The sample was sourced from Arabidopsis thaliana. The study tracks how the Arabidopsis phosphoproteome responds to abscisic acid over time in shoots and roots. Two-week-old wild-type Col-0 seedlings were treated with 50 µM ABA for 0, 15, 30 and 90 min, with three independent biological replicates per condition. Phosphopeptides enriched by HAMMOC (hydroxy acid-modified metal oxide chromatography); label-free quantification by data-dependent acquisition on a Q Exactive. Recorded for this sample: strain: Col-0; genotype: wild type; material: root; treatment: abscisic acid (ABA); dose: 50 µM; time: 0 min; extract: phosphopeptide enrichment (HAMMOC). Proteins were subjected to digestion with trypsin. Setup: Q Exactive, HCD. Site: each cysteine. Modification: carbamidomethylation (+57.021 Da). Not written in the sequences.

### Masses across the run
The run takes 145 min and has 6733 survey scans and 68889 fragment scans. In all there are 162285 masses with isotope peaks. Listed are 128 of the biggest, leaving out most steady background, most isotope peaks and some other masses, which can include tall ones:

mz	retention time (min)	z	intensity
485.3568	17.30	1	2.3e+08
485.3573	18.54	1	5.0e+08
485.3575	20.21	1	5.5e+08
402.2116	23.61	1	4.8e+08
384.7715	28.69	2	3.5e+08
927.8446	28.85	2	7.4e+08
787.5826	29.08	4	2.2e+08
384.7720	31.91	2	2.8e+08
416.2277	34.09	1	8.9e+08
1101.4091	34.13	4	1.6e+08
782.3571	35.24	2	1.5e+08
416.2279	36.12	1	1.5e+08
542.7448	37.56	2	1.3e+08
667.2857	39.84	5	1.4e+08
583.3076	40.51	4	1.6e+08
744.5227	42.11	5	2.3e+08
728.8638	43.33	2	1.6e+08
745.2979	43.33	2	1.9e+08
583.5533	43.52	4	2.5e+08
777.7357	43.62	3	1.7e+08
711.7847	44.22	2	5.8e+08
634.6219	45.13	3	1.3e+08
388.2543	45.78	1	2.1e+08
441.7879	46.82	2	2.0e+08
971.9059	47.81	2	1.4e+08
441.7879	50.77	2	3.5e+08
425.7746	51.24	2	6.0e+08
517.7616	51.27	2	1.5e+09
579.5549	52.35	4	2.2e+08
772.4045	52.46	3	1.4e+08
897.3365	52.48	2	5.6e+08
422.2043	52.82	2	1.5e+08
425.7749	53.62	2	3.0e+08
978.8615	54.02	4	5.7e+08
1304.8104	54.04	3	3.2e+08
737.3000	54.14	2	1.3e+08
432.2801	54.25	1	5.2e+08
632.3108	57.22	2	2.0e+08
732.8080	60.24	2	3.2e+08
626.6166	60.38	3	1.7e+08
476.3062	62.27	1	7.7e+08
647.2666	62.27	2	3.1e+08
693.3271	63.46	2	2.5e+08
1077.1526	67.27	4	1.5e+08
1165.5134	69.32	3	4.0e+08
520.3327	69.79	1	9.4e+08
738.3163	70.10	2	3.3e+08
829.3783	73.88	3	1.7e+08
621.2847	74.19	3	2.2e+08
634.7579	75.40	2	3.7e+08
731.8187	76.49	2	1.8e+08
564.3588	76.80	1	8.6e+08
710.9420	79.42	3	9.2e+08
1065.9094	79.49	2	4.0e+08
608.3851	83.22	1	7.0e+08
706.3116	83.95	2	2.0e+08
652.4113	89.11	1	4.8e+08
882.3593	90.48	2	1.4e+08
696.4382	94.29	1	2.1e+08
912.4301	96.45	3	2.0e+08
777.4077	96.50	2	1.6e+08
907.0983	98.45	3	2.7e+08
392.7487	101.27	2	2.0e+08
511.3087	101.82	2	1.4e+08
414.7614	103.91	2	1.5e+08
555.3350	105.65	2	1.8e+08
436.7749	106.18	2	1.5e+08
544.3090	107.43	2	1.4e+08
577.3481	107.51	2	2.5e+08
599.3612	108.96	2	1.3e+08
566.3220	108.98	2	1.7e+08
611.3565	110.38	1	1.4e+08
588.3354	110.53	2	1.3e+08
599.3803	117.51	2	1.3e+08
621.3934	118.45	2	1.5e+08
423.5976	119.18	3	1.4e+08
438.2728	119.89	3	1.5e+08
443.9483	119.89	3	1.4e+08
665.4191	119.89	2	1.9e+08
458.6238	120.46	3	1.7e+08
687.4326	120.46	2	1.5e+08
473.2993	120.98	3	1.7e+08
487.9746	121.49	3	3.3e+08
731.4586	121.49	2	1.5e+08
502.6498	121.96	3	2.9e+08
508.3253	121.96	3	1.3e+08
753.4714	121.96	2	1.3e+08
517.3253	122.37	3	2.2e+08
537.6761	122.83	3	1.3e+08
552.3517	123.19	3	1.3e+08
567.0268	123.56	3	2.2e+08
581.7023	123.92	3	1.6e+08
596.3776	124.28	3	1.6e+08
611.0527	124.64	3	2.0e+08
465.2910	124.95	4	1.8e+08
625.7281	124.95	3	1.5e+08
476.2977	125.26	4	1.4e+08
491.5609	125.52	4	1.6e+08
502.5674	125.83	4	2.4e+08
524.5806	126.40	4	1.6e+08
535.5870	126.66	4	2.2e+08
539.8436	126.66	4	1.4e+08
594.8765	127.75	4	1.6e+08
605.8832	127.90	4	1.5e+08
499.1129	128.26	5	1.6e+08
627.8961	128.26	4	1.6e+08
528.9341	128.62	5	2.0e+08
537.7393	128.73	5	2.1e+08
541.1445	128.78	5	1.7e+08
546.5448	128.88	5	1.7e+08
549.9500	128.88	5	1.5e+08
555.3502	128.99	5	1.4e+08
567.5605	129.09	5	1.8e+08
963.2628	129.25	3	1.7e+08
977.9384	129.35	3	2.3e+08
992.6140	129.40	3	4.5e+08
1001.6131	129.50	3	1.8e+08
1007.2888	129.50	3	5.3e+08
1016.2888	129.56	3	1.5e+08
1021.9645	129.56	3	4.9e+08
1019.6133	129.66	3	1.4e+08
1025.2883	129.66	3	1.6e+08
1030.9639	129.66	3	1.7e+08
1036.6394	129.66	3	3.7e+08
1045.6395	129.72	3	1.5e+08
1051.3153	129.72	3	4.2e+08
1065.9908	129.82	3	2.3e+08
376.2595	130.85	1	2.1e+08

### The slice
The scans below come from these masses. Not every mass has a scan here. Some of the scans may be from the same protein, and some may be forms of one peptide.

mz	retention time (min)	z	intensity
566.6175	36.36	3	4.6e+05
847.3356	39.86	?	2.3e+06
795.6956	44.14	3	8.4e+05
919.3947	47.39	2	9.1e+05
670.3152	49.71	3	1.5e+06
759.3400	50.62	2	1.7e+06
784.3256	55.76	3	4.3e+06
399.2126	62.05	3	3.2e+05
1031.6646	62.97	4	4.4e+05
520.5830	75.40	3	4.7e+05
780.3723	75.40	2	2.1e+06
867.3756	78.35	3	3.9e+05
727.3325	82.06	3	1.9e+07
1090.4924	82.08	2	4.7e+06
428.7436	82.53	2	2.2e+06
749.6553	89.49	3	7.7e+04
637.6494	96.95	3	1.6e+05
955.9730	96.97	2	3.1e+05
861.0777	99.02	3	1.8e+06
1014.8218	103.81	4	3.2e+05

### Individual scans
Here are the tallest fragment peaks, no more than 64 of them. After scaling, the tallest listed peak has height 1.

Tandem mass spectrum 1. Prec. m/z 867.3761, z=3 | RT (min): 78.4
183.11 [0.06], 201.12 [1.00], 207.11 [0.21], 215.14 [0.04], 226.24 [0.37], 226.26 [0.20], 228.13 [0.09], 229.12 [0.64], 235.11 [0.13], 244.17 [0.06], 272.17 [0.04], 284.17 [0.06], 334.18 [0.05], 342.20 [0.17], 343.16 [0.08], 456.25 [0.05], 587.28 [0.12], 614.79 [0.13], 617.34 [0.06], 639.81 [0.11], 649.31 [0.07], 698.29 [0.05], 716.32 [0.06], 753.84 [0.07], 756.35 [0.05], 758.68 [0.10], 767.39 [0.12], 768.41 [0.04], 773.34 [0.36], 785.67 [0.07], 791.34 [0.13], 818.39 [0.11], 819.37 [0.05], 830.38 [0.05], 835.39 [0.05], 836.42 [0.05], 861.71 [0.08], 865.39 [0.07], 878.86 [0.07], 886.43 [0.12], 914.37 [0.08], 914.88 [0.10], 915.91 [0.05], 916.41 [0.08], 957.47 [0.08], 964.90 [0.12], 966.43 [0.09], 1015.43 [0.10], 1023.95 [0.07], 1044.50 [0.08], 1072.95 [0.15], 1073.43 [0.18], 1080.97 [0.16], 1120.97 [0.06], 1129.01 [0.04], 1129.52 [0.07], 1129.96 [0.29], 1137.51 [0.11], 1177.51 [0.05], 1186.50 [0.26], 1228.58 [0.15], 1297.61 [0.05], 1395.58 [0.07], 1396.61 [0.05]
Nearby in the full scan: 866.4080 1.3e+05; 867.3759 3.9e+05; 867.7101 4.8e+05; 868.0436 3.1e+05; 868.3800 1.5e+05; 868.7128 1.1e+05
Ranked matches:
  DILNDTTAM[Oxidation]DVS[Phospho]PSSAIGESSEHK [very high, 99%]
From: Probable inactive histone-lysine N-methyltransferase SUVR1 (SUVR1, Q946J2)
Annotated peaks: 201.12 a2; 207.11 y3^2; 228.13 int. LN; 229.12 b2; 284.17 y2; 342.20 b3; 343.16 int. LND; 456.25 b4; 587.28 y5; 614.79 y12^2; 649.31 y13-H3PO4^2; 698.29 y13^2; 716.32 y6; 773.34 y7; 791.34 y22^3; 861.71 precursor-NH3^3; 865.39 y17-H3PO4^2; 878.86 y16^2; 886.43 y8; 914.37 y17^2; 915.91 y18-H3PO4^2; 916.41 y18-H3PO4^2 13C; 957.47 y9; 964.90 y18^2; 966.43 y19-H3PO4^2; 1015.43 y19^2; 1023.95 y20-H3PO4^2; 1044.50 y10; 1072.95 y20^2; 1080.97 y21-H3PO4^2; 1120.97 y21-H2O^2; 1129.96 y21^2; 1137.51 y22-H3PO4^2; 1186.50 y22^2; 1228.58 y12; 1297.61 y13-H3PO4; 1395.58 y13

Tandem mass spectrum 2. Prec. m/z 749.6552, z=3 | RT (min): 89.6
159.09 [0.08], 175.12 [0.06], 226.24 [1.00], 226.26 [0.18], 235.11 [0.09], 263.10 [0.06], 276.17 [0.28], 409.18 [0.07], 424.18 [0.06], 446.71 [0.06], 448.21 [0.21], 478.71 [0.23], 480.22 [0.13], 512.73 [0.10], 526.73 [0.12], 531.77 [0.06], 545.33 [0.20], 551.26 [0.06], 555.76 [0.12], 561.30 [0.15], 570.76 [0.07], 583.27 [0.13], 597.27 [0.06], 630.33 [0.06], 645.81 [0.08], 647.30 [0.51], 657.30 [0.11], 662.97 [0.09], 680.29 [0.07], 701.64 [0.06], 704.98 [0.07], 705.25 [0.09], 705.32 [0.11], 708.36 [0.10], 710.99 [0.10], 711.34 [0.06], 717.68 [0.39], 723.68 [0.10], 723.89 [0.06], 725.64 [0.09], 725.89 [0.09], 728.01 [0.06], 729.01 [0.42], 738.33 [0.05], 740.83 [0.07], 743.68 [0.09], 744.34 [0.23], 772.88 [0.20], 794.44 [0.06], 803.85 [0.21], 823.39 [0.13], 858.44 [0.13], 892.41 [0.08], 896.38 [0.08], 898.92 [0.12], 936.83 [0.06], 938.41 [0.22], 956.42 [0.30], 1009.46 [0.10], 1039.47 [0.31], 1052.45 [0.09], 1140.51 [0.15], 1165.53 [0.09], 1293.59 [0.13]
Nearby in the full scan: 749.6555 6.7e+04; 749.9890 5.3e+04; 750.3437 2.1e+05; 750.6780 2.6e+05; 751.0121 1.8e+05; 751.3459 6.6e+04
Ranked matches:
  GS[Phospho]PNAAAETDLTTDDFIGDTR [very high, 98%]
From: Protein MRG2 (MRG2, Q4V3E2)
Annotated peaks: 175.12 y1; 276.17 y2; 409.18 b5-H3PO4; 448.21 y4; 480.22 b6-H3PO4; 551.26 b7-H3PO4; 561.30 y5; 570.76 y10^2; 680.29 b8-H3PO4; 708.36 y6; 823.39 y7; 896.38 b10-H3PO4; 938.41 y8; 1009.46 b11-H3PO4; 1039.47 y9; 1140.51 y10

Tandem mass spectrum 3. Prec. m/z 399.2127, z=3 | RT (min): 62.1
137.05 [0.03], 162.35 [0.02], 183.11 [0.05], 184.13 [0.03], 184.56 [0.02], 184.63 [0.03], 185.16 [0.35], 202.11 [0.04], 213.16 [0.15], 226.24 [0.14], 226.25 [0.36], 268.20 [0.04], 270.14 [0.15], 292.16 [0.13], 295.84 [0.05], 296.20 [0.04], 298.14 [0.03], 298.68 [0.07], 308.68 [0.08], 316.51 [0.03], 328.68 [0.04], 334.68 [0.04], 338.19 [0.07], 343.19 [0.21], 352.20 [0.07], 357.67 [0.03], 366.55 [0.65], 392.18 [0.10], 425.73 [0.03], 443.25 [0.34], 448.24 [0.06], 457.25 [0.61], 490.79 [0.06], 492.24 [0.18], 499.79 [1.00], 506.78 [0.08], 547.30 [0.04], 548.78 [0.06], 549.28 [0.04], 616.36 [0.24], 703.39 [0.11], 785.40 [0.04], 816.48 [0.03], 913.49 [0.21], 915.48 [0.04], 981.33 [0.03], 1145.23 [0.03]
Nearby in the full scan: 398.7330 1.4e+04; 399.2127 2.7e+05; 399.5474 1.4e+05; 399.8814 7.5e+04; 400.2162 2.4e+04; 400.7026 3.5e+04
Ranked matches: no reliable match

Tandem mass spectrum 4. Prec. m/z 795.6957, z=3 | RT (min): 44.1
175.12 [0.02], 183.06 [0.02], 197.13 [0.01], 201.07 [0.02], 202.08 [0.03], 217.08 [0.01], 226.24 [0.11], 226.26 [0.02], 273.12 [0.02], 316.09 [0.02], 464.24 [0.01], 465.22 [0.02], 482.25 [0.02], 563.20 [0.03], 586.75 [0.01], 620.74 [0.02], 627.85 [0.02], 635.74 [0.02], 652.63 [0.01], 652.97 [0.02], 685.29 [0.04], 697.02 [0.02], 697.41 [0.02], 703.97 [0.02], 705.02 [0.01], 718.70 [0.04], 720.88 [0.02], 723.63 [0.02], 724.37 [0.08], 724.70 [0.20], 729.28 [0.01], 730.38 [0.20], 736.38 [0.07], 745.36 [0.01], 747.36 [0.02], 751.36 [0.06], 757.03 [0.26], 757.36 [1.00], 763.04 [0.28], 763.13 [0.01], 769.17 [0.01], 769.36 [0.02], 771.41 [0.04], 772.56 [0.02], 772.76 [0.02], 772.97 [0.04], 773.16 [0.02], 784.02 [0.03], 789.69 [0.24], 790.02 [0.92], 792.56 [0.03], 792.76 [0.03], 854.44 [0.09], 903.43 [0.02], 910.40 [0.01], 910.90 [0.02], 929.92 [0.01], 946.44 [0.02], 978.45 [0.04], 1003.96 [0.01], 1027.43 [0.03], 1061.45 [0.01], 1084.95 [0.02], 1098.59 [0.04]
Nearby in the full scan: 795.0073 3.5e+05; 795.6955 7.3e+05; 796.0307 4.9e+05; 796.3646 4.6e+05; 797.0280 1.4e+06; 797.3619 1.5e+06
Ranked matches:
  QQRS[Phospho]PS[Phospho]TGERPSSQNSLPLR [high, 85%]
From: G-box-binding factor 2 (GBF2, P42775)
Annotated peaks: 175.12 y1; 482.25 b4-H3PO4; 563.20 b4-NH3; 627.85 y11^2; 635.74 b10-NH3^2; 720.88 y13^2; 763.04 precursor-H3PO4^3; 771.41 y14^2; 789.69 precursor-H2O^3; 790.02 precursor-NH3^3; 854.44 y16-H3PO4^2; 903.43 y16^2; 1098.59 y10

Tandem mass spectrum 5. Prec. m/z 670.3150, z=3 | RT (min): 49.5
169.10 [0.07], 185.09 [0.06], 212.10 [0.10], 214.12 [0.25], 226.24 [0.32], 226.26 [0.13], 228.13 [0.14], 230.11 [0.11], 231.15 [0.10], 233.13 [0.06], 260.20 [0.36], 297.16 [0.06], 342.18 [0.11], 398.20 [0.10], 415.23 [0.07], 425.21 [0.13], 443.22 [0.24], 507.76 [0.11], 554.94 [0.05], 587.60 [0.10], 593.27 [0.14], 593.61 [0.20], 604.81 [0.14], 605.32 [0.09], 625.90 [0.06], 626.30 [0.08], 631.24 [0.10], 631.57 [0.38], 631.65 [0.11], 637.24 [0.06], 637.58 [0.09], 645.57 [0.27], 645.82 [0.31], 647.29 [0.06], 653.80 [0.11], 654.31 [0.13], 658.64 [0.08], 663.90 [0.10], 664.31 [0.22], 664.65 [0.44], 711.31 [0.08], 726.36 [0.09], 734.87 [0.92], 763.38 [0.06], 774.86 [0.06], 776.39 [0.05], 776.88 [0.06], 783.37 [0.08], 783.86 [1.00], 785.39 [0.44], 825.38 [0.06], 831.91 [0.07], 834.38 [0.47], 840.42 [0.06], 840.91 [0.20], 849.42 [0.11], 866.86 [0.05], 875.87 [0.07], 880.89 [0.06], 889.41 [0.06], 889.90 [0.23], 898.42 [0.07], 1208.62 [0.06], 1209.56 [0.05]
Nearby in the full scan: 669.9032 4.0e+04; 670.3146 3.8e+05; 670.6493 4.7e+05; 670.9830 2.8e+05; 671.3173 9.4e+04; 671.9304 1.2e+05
Ranked matches:
  GGVQTPYPRPHS[Phospho]YNDLK [high, 90%]
From: Probable serine/threonine protein kinase IRE4 (IRE4, F4HPN2)
Annotated peaks: 212.10 int. QT-H2O; 214.12 b3; 228.13 int. VQ; 230.11 int. QT; 260.20 y2; 342.18 b4; 415.23 a5; 425.21 b5-H2O; 443.22 b5; 604.81 y10-H3PO4^2; 653.80 y10^2; 664.31 precursor-H2O^3; 664.65 precursor-NH3^3; 734.87 y12-H3PO4^2; 774.86 y12-H2O^2; 783.37 b8-NH3; 783.86 y12^2; 785.39 y13-H3PO4^2; 825.38 y13-H2O^2; 834.38 y13^2; 849.42 y14-H3PO4^2; 866.86 b15-NH3^2; 889.41 y14-H2O^2; 889.90 y14-NH3^2; 898.42 y14^2; 1208.62 y10-H3PO4

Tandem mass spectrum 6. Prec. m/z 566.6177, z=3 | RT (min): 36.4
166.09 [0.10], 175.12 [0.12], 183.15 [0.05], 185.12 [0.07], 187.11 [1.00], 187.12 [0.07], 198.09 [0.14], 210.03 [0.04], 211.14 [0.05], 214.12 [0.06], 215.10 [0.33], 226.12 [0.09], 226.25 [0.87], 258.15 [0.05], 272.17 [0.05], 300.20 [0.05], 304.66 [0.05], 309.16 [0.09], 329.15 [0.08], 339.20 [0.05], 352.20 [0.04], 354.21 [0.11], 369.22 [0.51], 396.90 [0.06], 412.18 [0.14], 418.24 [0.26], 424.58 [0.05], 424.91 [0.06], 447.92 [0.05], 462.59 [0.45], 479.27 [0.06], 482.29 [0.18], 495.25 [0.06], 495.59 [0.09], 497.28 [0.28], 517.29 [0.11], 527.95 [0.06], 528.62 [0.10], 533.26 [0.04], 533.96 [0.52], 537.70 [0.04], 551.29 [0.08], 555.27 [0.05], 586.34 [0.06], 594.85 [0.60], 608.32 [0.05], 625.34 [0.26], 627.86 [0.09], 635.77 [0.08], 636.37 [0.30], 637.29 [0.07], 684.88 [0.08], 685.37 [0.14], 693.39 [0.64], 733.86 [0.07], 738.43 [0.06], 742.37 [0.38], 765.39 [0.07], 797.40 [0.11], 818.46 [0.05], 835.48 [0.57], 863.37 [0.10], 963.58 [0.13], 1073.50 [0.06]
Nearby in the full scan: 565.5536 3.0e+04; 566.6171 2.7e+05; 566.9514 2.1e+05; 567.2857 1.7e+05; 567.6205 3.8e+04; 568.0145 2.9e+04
Ranked matches:
  DVNT[Phospho]PQKPLQQPPR [very high, 99%]
From: Protein STRUBBELIG (SUB, Q8RWZ1)
Annotated peaks: 175.12 y1; 183.15 int. PL-CO; 185.12 y3^2; 187.11 a2; 211.14 int. PL; 214.12 int. VN; 215.10 b2; 226.12 int. PQ; 272.17 y2; 304.66 y5-NH3^2; 329.15 b3; 339.20 int. PLQ; 352.20 y3-NH3; 354.21 int. PQK; 369.22 y3; 412.18 b4-H3PO4; 418.24 y7^2; 479.27 y4-H2O; 482.29 y8^2; 495.25 y12^3; 495.59 y12^3 13C; 497.28 y4; 533.96 precursor-H3PO4^3; 586.34 y10-NH3^2; 594.85 y10^2; 608.32 y5-NH3; 625.34 y5; 636.37 y11-H3PO4^2; 637.29 b6-H3PO4; 693.39 y12-H3PO4^2; 733.86 y12-NH3^2; 738.43 y6; 742.37 y12^2; 765.39 b7-H3PO4; 835.48 y7; 863.37 b7; 963.58 y8; 1073.50 b9

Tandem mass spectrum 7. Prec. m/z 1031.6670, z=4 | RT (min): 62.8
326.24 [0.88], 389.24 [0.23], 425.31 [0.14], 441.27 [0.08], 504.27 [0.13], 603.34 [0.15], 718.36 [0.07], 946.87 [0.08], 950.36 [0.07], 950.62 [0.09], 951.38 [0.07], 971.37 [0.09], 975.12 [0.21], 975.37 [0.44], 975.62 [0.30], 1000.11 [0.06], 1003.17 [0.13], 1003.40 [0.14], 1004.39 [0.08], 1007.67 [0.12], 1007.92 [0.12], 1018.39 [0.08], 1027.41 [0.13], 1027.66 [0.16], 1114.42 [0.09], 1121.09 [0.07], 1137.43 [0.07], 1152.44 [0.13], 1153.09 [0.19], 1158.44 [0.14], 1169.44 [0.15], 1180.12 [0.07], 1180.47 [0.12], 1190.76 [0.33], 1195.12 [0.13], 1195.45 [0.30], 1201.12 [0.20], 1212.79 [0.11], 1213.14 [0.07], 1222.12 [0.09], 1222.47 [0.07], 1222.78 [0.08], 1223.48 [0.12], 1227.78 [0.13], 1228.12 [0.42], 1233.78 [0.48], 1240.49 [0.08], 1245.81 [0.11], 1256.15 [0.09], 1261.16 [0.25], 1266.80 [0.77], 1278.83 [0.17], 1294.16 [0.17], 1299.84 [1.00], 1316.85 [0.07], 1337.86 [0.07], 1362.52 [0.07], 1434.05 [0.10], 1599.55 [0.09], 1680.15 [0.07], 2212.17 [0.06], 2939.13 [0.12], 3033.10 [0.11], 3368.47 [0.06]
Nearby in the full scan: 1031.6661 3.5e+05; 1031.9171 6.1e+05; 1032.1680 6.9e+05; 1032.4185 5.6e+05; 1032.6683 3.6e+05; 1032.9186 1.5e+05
Ranked matches:
  IIVVENDCEADDDDKEEENREEDNSS[Phospho]EM[Oxidation]DVDLEK [low, 55%]
  IIVVENDCEADDDDKEEENREEDNS[Phospho]SEM[Oxidation]DVDLEK [very low, 35%]
From: Valyl-tRNA synthetase (AT9943_LOCUS19329, A0A7G2F850)
Annotated peaks under the best match: 326.24 b3; 389.24 y3; 425.31 b4; 441.27 int. IVVE; 504.27 y4; 603.34 y5; 718.36 y6; 950.36 y31^4; 975.12 y32^4; 975.37 y32^4 13C; 975.62 y32^4 13C2; 1027.41 precursor-NH3^4; 1027.66 precursor-NH3^4 13C; 1114.42 y27^3; 1190.76 y29^3; 1233.78 y30^3; 1245.81 b31^3; 1266.80 y31^3; 1299.84 y32^3; 1362.52 y11

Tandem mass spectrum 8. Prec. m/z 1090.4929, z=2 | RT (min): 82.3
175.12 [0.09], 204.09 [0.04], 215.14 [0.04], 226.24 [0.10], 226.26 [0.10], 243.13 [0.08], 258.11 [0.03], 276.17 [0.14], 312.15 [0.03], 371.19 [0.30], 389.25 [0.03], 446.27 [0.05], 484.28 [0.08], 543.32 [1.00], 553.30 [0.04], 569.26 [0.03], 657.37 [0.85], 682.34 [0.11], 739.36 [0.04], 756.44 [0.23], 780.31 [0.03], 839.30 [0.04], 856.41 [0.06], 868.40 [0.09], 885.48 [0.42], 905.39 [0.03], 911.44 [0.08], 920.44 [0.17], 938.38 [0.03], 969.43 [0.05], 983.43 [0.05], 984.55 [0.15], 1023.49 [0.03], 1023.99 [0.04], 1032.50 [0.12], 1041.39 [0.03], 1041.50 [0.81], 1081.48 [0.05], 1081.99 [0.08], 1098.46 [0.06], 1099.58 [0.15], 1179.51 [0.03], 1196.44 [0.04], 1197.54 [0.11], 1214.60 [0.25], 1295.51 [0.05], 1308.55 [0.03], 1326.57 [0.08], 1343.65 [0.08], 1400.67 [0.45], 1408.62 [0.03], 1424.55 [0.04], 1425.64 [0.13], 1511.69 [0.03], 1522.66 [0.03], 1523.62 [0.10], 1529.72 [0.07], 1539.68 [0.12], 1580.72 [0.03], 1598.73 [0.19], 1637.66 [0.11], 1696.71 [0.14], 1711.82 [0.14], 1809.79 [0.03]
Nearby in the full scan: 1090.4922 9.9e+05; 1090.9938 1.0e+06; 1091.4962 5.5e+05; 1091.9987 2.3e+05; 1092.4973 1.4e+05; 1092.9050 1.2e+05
Ranked matches:
  LEQLS[Phospho]EGEDDVEVNPGLTR [very high, 99%]
From: Splicing factor Cactin (CTN, F4I2J8)
Annotated peaks: 175.12 y1; 215.14 a2; 243.13 b2; 258.11 int. EQ; 276.17 y2; 371.19 b3; 389.25 y3; 446.27 y4; 484.28 b4; 543.32 y5; 553.30 b5-H3PO4; 657.37 y6; 682.34 b6-H3PO4; 739.36 b7-H3PO4; 756.44 y7; 780.31 b6; 856.41 y16-H3PO4^2; 868.40 b8-H3PO4; 885.48 y8; 905.39 y16^2; 920.44 y17-H3PO4^2; 969.43 y17^2; 983.43 b9-H3PO4; 984.55 y9; 1041.50 precursor-H3PO4^2; 1081.48 precursor-H2O^2; 1081.99 precursor-H2O^2 13C; 1098.46 b10-H3PO4; 1099.58 y10; 1196.44 b10; 1197.54 b11-H3PO4; 1214.60 y11; 1295.51 b11; 1326.57 b12-H3PO4; 1343.65 y12; 1400.67 y13; 1424.55 b12; 1425.64 b13-H3PO4; 1511.69 y14-H2O; 1523.62 b13; 1529.72 y14; 1539.68 b14-H3PO4; 1598.73 y15-H3PO4; 1637.66 b14; 1696.71 y15; 1711.82 y16-H3PO4; 1809.79 y16

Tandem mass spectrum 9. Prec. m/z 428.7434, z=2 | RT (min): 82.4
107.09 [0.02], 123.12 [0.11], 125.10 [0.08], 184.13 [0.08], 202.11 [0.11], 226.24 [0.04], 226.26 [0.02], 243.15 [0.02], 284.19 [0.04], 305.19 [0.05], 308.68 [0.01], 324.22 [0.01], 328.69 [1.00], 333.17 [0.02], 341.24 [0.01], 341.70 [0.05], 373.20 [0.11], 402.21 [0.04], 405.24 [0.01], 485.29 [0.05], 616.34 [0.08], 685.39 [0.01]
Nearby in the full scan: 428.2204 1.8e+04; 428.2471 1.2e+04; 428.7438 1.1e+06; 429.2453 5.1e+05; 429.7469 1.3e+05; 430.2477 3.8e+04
Ranked matches: none found

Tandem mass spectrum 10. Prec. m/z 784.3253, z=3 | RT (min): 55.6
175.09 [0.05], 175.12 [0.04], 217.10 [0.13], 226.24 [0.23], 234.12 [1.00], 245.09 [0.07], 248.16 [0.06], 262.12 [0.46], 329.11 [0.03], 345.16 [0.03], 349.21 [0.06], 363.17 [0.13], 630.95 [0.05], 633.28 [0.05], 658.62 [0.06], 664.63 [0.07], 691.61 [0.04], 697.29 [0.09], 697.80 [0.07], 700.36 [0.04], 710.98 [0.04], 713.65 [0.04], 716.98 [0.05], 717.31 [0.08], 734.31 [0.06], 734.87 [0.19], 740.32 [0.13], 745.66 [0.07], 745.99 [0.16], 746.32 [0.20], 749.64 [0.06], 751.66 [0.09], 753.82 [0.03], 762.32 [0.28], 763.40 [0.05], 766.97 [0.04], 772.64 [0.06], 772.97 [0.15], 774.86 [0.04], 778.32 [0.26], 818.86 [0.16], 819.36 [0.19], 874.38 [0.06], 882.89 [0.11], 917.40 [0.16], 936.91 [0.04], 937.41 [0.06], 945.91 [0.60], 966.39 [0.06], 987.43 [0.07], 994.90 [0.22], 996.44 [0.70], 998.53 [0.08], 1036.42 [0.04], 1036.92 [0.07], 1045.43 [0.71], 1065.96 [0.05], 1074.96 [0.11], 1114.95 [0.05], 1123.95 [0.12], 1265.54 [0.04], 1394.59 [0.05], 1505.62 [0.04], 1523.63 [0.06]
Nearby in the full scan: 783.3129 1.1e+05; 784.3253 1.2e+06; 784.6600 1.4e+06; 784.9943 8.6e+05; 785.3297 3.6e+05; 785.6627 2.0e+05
Ranked matches:
  NFTGS[Phospho]QIEEEEEDREETTK [very high, 99%]
From: Valyl-tRNA synthetase (AT9943_LOCUS19329, A0A7G2F850)
Annotated peaks: 234.12 a2; 245.09 b2-NH3; 248.16 y2; 262.12 b2; 345.16 b3-H2O; 349.21 y3; 363.17 b3; 633.28 y10^2; 697.29 y17^3; 697.80 y11^2; 751.66 precursor-H3PO4^3; 762.32 y12^2; 763.40 y6; 778.32 precursor-H2O^3; 818.86 y13^2; 819.36 y13^2 13C; 874.38 y14-NH3^2; 882.89 y14^2; 917.40 y15-H3PO4^2; 945.91 y16-H3PO4^2; 966.39 y15^2; 994.90 y16^2; 996.44 y17-H3PO4^2; 1036.42 y17-H2O^2; 1036.92 y17-NH3^2; 1045.43 y17^2; 1265.54 y10; 1394.59 y11; 1505.62 y12-H2O; 1523.63 y12

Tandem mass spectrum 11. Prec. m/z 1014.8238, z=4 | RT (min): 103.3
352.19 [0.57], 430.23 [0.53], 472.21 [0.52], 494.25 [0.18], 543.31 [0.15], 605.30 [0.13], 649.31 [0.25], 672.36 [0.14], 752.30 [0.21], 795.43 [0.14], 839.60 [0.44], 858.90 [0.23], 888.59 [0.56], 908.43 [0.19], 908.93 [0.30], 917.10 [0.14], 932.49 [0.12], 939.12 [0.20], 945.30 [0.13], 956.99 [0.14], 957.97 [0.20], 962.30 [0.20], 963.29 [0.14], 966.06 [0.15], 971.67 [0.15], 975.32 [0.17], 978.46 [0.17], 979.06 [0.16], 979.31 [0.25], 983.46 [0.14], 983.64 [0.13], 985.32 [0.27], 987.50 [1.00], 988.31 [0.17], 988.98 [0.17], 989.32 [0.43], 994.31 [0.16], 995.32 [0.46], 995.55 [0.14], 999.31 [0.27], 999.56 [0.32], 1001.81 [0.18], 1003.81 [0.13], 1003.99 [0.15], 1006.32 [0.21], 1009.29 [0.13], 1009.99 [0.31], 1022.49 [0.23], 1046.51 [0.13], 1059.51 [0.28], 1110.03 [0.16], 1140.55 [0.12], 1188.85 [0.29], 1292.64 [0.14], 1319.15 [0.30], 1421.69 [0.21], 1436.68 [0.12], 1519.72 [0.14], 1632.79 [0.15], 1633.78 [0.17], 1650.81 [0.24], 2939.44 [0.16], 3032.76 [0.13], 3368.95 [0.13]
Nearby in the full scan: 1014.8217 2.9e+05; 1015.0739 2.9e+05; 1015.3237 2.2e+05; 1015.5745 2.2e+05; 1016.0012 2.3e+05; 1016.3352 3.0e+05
Ranked matches: no confident match

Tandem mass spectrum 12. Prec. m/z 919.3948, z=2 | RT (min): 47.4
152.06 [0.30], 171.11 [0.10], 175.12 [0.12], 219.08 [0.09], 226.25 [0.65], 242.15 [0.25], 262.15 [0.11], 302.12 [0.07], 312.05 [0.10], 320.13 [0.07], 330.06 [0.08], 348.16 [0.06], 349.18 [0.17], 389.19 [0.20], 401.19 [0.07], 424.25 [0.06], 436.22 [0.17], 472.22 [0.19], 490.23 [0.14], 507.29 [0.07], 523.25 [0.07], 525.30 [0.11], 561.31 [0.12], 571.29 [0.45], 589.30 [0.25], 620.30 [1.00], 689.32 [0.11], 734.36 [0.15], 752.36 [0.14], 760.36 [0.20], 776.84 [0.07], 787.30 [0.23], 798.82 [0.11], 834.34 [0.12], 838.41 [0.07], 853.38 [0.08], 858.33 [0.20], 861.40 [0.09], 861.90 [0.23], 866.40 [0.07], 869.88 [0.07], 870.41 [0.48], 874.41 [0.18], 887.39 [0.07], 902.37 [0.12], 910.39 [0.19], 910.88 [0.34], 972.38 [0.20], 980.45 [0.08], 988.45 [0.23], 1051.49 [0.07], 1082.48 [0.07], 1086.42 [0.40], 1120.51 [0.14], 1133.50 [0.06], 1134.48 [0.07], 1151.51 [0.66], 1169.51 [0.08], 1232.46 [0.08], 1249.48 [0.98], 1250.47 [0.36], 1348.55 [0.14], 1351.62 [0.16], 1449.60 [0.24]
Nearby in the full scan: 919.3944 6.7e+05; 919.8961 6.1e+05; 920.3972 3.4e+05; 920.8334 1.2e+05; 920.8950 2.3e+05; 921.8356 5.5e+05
Ranked matches:
  GLAM[Oxidation]TVYNNAS[Phospho]PSSSSR [very high, 99%]
From: Probable inactive histone-lysine N-methyltransferase SUVR1 (SUVR1, Q946J2)
Annotated peaks: 171.11 b2; 175.12 y1; 219.08 int. AM[Oxidation]; 242.15 b3; 262.15 y2; 302.12 int. AM[Oxidation]T-H2O; 320.13 int. AM[Oxidation]T; 348.16 int. M[Oxidation]TV; 349.18 y3; 389.19 b4; 436.22 y4; 472.22 b5-H2O; 490.23 b5; 523.25 y5; 525.30 b6-CH4SO; 561.31 a6; 571.29 b6-H2O; 589.30 b6; 620.30 y6; 689.32 y7-H3PO4; 734.36 b7-H2O; 752.36 b7; 760.36 y8-H3PO4; 787.30 y7; 798.82 y14^2; 834.34 y15^2; 858.33 y8; 870.41 precursor-H3PO4^2; 874.41 y9-H3PO4; 887.39 precursor-CH4SO^2; 910.39 precursor-H2O^2; 910.88 precursor-NH3^2; 972.38 y9; 980.45 b9; 988.45 y10-H3PO4; 1051.49 b10; 1086.42 y10; 1120.51 b11-H3PO4; 1151.51 y11-H3PO4; 1232.46 y11-NH3; 1249.48 y11; 1348.55 y12; 1351.62 y13-H3PO4; 1449.60 y13

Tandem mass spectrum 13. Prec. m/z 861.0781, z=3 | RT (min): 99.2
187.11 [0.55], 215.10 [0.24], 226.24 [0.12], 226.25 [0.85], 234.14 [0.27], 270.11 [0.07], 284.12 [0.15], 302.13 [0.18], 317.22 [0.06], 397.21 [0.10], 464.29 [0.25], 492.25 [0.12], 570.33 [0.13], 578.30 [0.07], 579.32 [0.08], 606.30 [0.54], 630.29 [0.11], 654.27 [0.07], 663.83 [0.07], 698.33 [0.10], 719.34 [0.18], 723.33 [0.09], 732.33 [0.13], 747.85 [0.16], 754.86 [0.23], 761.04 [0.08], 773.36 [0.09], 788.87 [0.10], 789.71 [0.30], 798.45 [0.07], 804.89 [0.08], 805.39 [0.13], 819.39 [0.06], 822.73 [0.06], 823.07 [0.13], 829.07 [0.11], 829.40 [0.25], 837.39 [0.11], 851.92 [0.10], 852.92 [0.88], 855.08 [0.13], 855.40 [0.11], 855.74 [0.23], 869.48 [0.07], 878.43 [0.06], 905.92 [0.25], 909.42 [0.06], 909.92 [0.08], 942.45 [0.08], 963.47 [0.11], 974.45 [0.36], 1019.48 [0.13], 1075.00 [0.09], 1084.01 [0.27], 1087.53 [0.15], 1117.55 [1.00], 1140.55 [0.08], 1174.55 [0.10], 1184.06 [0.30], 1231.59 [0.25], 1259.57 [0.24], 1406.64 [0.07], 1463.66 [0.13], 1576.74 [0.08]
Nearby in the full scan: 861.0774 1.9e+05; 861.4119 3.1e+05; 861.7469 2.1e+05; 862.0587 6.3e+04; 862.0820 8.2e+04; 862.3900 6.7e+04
Ranked matches:
  DVSIENLHQGYTHIFESTFESK [very high, 99%]
From: Stress-response A/B barrel domain-containing protein HS1 (HS1, Q9LUV2)
Annotated peaks: 187.11 a2; 215.10 b2; 234.14 y2; 284.12 b3-H2O; 302.13 b3; 397.21 b4-H2O; 698.33 y6; 747.85 b13^2; 773.36 y13^2; 789.71 y20^3; 822.73 y21^3; 823.07 y21^3 13C; 837.39 y14^2; 855.08 precursor-H2O^3; 855.40 precursor-NH3^3; 855.74 precursor-NH3^3 13C; 905.92 y15^2; 942.45 b16^2; 974.45 y8; 1019.48 y17^2; 1075.00 y18-H2O^2; 1084.01 y18^2; 1087.53 y9; 1140.55 y19^2; 1174.55 b20^2; 1184.06 y20^2

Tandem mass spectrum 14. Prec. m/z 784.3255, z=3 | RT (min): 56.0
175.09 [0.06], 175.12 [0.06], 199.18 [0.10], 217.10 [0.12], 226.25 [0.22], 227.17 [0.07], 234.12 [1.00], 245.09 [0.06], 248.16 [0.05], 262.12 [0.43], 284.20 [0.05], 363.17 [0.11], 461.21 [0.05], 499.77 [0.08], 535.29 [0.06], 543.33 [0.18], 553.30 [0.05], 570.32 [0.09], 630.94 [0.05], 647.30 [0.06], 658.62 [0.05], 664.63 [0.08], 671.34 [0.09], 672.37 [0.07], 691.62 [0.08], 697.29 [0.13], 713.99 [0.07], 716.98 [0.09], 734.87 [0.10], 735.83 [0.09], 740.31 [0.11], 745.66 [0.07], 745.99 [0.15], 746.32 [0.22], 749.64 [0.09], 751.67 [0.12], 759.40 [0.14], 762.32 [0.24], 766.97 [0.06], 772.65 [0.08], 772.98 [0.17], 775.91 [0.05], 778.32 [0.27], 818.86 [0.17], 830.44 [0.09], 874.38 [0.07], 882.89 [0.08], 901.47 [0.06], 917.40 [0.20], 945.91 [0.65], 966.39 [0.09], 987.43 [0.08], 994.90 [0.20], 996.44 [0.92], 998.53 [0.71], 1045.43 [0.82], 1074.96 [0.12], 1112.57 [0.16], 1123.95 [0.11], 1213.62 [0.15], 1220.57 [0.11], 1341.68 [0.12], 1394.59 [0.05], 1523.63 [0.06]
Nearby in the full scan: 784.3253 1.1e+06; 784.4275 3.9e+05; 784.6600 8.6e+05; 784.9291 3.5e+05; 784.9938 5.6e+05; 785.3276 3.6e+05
The same precursor as scan 10 and at about the same time. Shared peaks include that scan's y12, y12^2, y13^2, y14^2, y15^2, y16^2, y17^2 and y17^3.
Ranked matches:
  NFTGS[Phospho]QIEEEEEDREETTK [high, 90%]
From: Valyl-tRNA synthetase (AT9943_LOCUS19329, A0A7G2F850)
Annotated peaks: 234.12 a2; 245.09 b2-NH3; 248.16 y2; 262.12 b2; 363.17 b3; 697.29 y17^3; 751.67 precursor-H3PO4^3; 762.32 y12^2; 778.32 precursor-H2O^3; 818.86 y13^2; 874.38 y14-NH3^2; 882.89 y14^2; 917.40 y15-H3PO4^2; 945.91 y16-H3PO4^2; 966.39 y15^2; 994.90 y16^2; 996.44 y17-H3PO4^2; 1045.43 y17^2; 1394.59 y11; 1523.63 y12
Likely co-fragmented peptide: IIGATNPAASEPGTIR (2+, m/z 784.43): 175.12 y1; 227.17 b2; 284.20 b3; 543.33 y5; 570.32 b6; 672.37 y6; 759.40 y7; 830.44 y8; 901.47 y9; 998.53 y10; 1112.57 y11; 1213.62 y12; 1341.68 y14

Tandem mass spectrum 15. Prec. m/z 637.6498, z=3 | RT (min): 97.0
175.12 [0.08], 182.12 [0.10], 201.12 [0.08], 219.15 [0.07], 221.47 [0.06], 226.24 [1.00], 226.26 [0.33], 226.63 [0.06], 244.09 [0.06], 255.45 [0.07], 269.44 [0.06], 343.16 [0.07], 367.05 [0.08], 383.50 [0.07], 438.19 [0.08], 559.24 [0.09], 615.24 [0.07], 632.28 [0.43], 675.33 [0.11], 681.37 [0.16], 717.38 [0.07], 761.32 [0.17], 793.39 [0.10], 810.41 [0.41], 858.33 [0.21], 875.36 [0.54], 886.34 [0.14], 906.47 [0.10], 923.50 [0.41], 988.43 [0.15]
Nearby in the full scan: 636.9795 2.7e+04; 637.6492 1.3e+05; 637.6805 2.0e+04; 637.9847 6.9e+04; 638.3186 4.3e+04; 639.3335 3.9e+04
Ranked matches:
  APWLNVEIINENDNNR [high, 90%]
From: Protein AUXIN SIGNALING F-BOX 2 (AFB2, Q9LW29)
Annotated peaks: 175.12 y1; 244.09 int. NE; 438.19 y7^2; 615.24 y5-NH3; 632.28 y5; 681.37 b6; 761.32 y6; 793.39 b7-NH3; 810.41 b7; 858.33 y7-NH3; 875.36 y7; 906.47 b8-NH3; 923.50 b8

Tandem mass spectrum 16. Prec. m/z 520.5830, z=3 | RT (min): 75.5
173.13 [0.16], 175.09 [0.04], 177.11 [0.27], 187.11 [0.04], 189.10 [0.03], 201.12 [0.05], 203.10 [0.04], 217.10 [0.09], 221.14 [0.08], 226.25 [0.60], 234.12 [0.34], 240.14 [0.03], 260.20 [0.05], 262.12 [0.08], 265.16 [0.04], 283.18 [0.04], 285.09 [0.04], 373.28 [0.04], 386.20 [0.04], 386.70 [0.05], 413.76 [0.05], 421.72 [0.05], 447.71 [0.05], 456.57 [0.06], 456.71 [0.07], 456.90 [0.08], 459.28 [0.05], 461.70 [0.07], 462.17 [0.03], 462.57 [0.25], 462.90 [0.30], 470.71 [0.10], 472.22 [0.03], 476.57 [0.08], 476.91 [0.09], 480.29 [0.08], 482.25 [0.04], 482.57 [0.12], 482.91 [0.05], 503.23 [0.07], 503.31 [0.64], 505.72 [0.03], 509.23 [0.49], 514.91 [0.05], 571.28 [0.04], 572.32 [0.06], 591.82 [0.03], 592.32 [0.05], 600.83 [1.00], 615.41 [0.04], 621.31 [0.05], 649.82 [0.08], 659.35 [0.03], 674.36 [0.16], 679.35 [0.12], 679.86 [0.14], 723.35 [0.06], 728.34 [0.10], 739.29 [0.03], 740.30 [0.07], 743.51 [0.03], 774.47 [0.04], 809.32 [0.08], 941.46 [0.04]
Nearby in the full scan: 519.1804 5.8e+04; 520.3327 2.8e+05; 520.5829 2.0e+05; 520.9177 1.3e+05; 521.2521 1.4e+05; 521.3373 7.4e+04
Ranked matches:
  NFGS[Phospho]DSEKLEIIK [high, 95%]
From: Valyl-tRNA synthetase (AT9943_LOCUS19329, A0A7G2F850)
Annotated peaks: 234.12 a2; 260.20 y2; 262.12 b2; 373.28 y3; 480.29 y8^2; 482.57 y12^3; 514.91 precursor-NH3^3; 572.32 y10-H3PO4^2; 600.83 y11-H3PO4^2; 615.41 y5; 621.31 y10^2; 649.82 y11^2; 674.36 y12-H3PO4^2; 723.35 y12^2; 743.51 y6

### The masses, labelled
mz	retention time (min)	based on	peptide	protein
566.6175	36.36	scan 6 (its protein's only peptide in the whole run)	DVNT[Phospho]PQKPLQQPPR	SUB (rests on one peptide)
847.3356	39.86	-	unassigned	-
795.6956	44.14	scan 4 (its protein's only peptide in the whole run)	QQRS[Phospho]PS[Phospho]TGERPSSQNSLPLR	GBF2 (rests on one peptide)
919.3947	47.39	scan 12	GLAM[Oxidation]TVYNNAS[Phospho]PSSSSR	SUVR1
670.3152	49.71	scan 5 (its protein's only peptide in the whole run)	GGVQTPYPRPHS[Phospho]YNDLK	IRE4 (rests on one peptide)
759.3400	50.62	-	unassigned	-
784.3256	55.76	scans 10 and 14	NFTGS[Phospho]QIEEEEEDREETTK	Valyl-tRNA synthetase (A0A7G2F850)
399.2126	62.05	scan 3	unassigned	-
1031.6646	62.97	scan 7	IIVVENDCEADDDDKEEENREEDNSS[Phospho]EM[Oxidation]DVDLEK (site uncertain)	Valyl-tRNA synthetase (A0A7G2F850)
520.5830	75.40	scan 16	NFGS[Phospho]DSEKLEIIK	Valyl-tRNA synthetase (A0A7G2F850)
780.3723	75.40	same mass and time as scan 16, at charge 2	NFGS[Phospho]DSEKLEIIK	Valyl-tRNA synthetase (A0A7G2F850)
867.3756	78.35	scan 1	DILNDTTAM[Oxidation]DVS[Phospho]PSSAIGESSEHK	SUVR1
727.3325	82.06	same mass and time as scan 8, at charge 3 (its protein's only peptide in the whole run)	LEQLS[Phospho]EGEDDVEVNPGLTR	CTN (rests on one peptide)
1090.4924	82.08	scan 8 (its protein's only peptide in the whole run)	LEQLS[Phospho]EGEDDVEVNPGLTR	CTN (rests on one peptide)
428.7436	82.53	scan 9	unassigned	-
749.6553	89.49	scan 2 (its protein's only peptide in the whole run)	GS[Phospho]PNAAAETDLTTDDFIGDTR	MRG2 (rests on one peptide)
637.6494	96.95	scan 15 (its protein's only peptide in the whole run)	APWLNVEIINENDNNR	AFB2 (rests on one peptide)
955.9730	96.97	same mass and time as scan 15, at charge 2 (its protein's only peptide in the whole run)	APWLNVEIINENDNNR	AFB2 (rests on one peptide)
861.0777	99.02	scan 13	DVSIENLHQGYTHIFESTFESK	HS1
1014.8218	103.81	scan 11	unassigned	-

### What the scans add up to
- Scans 1 and 12: 2 peptides of Probable inactive histone-lysine N-methyltransferase SUVR1 (SUVR1, Q946J2). These scans cover residues 168-184 and 257-280 of its 734 residues.
- Scans 7, 10, 14 and 16: 3 peptides of Valyl-tRNA synthetase (AT9943_LOCUS19329, A0A7G2F850). These scans cover residues 2075-2093, 2254-2287 and 2387-2399 of its 2462 residues.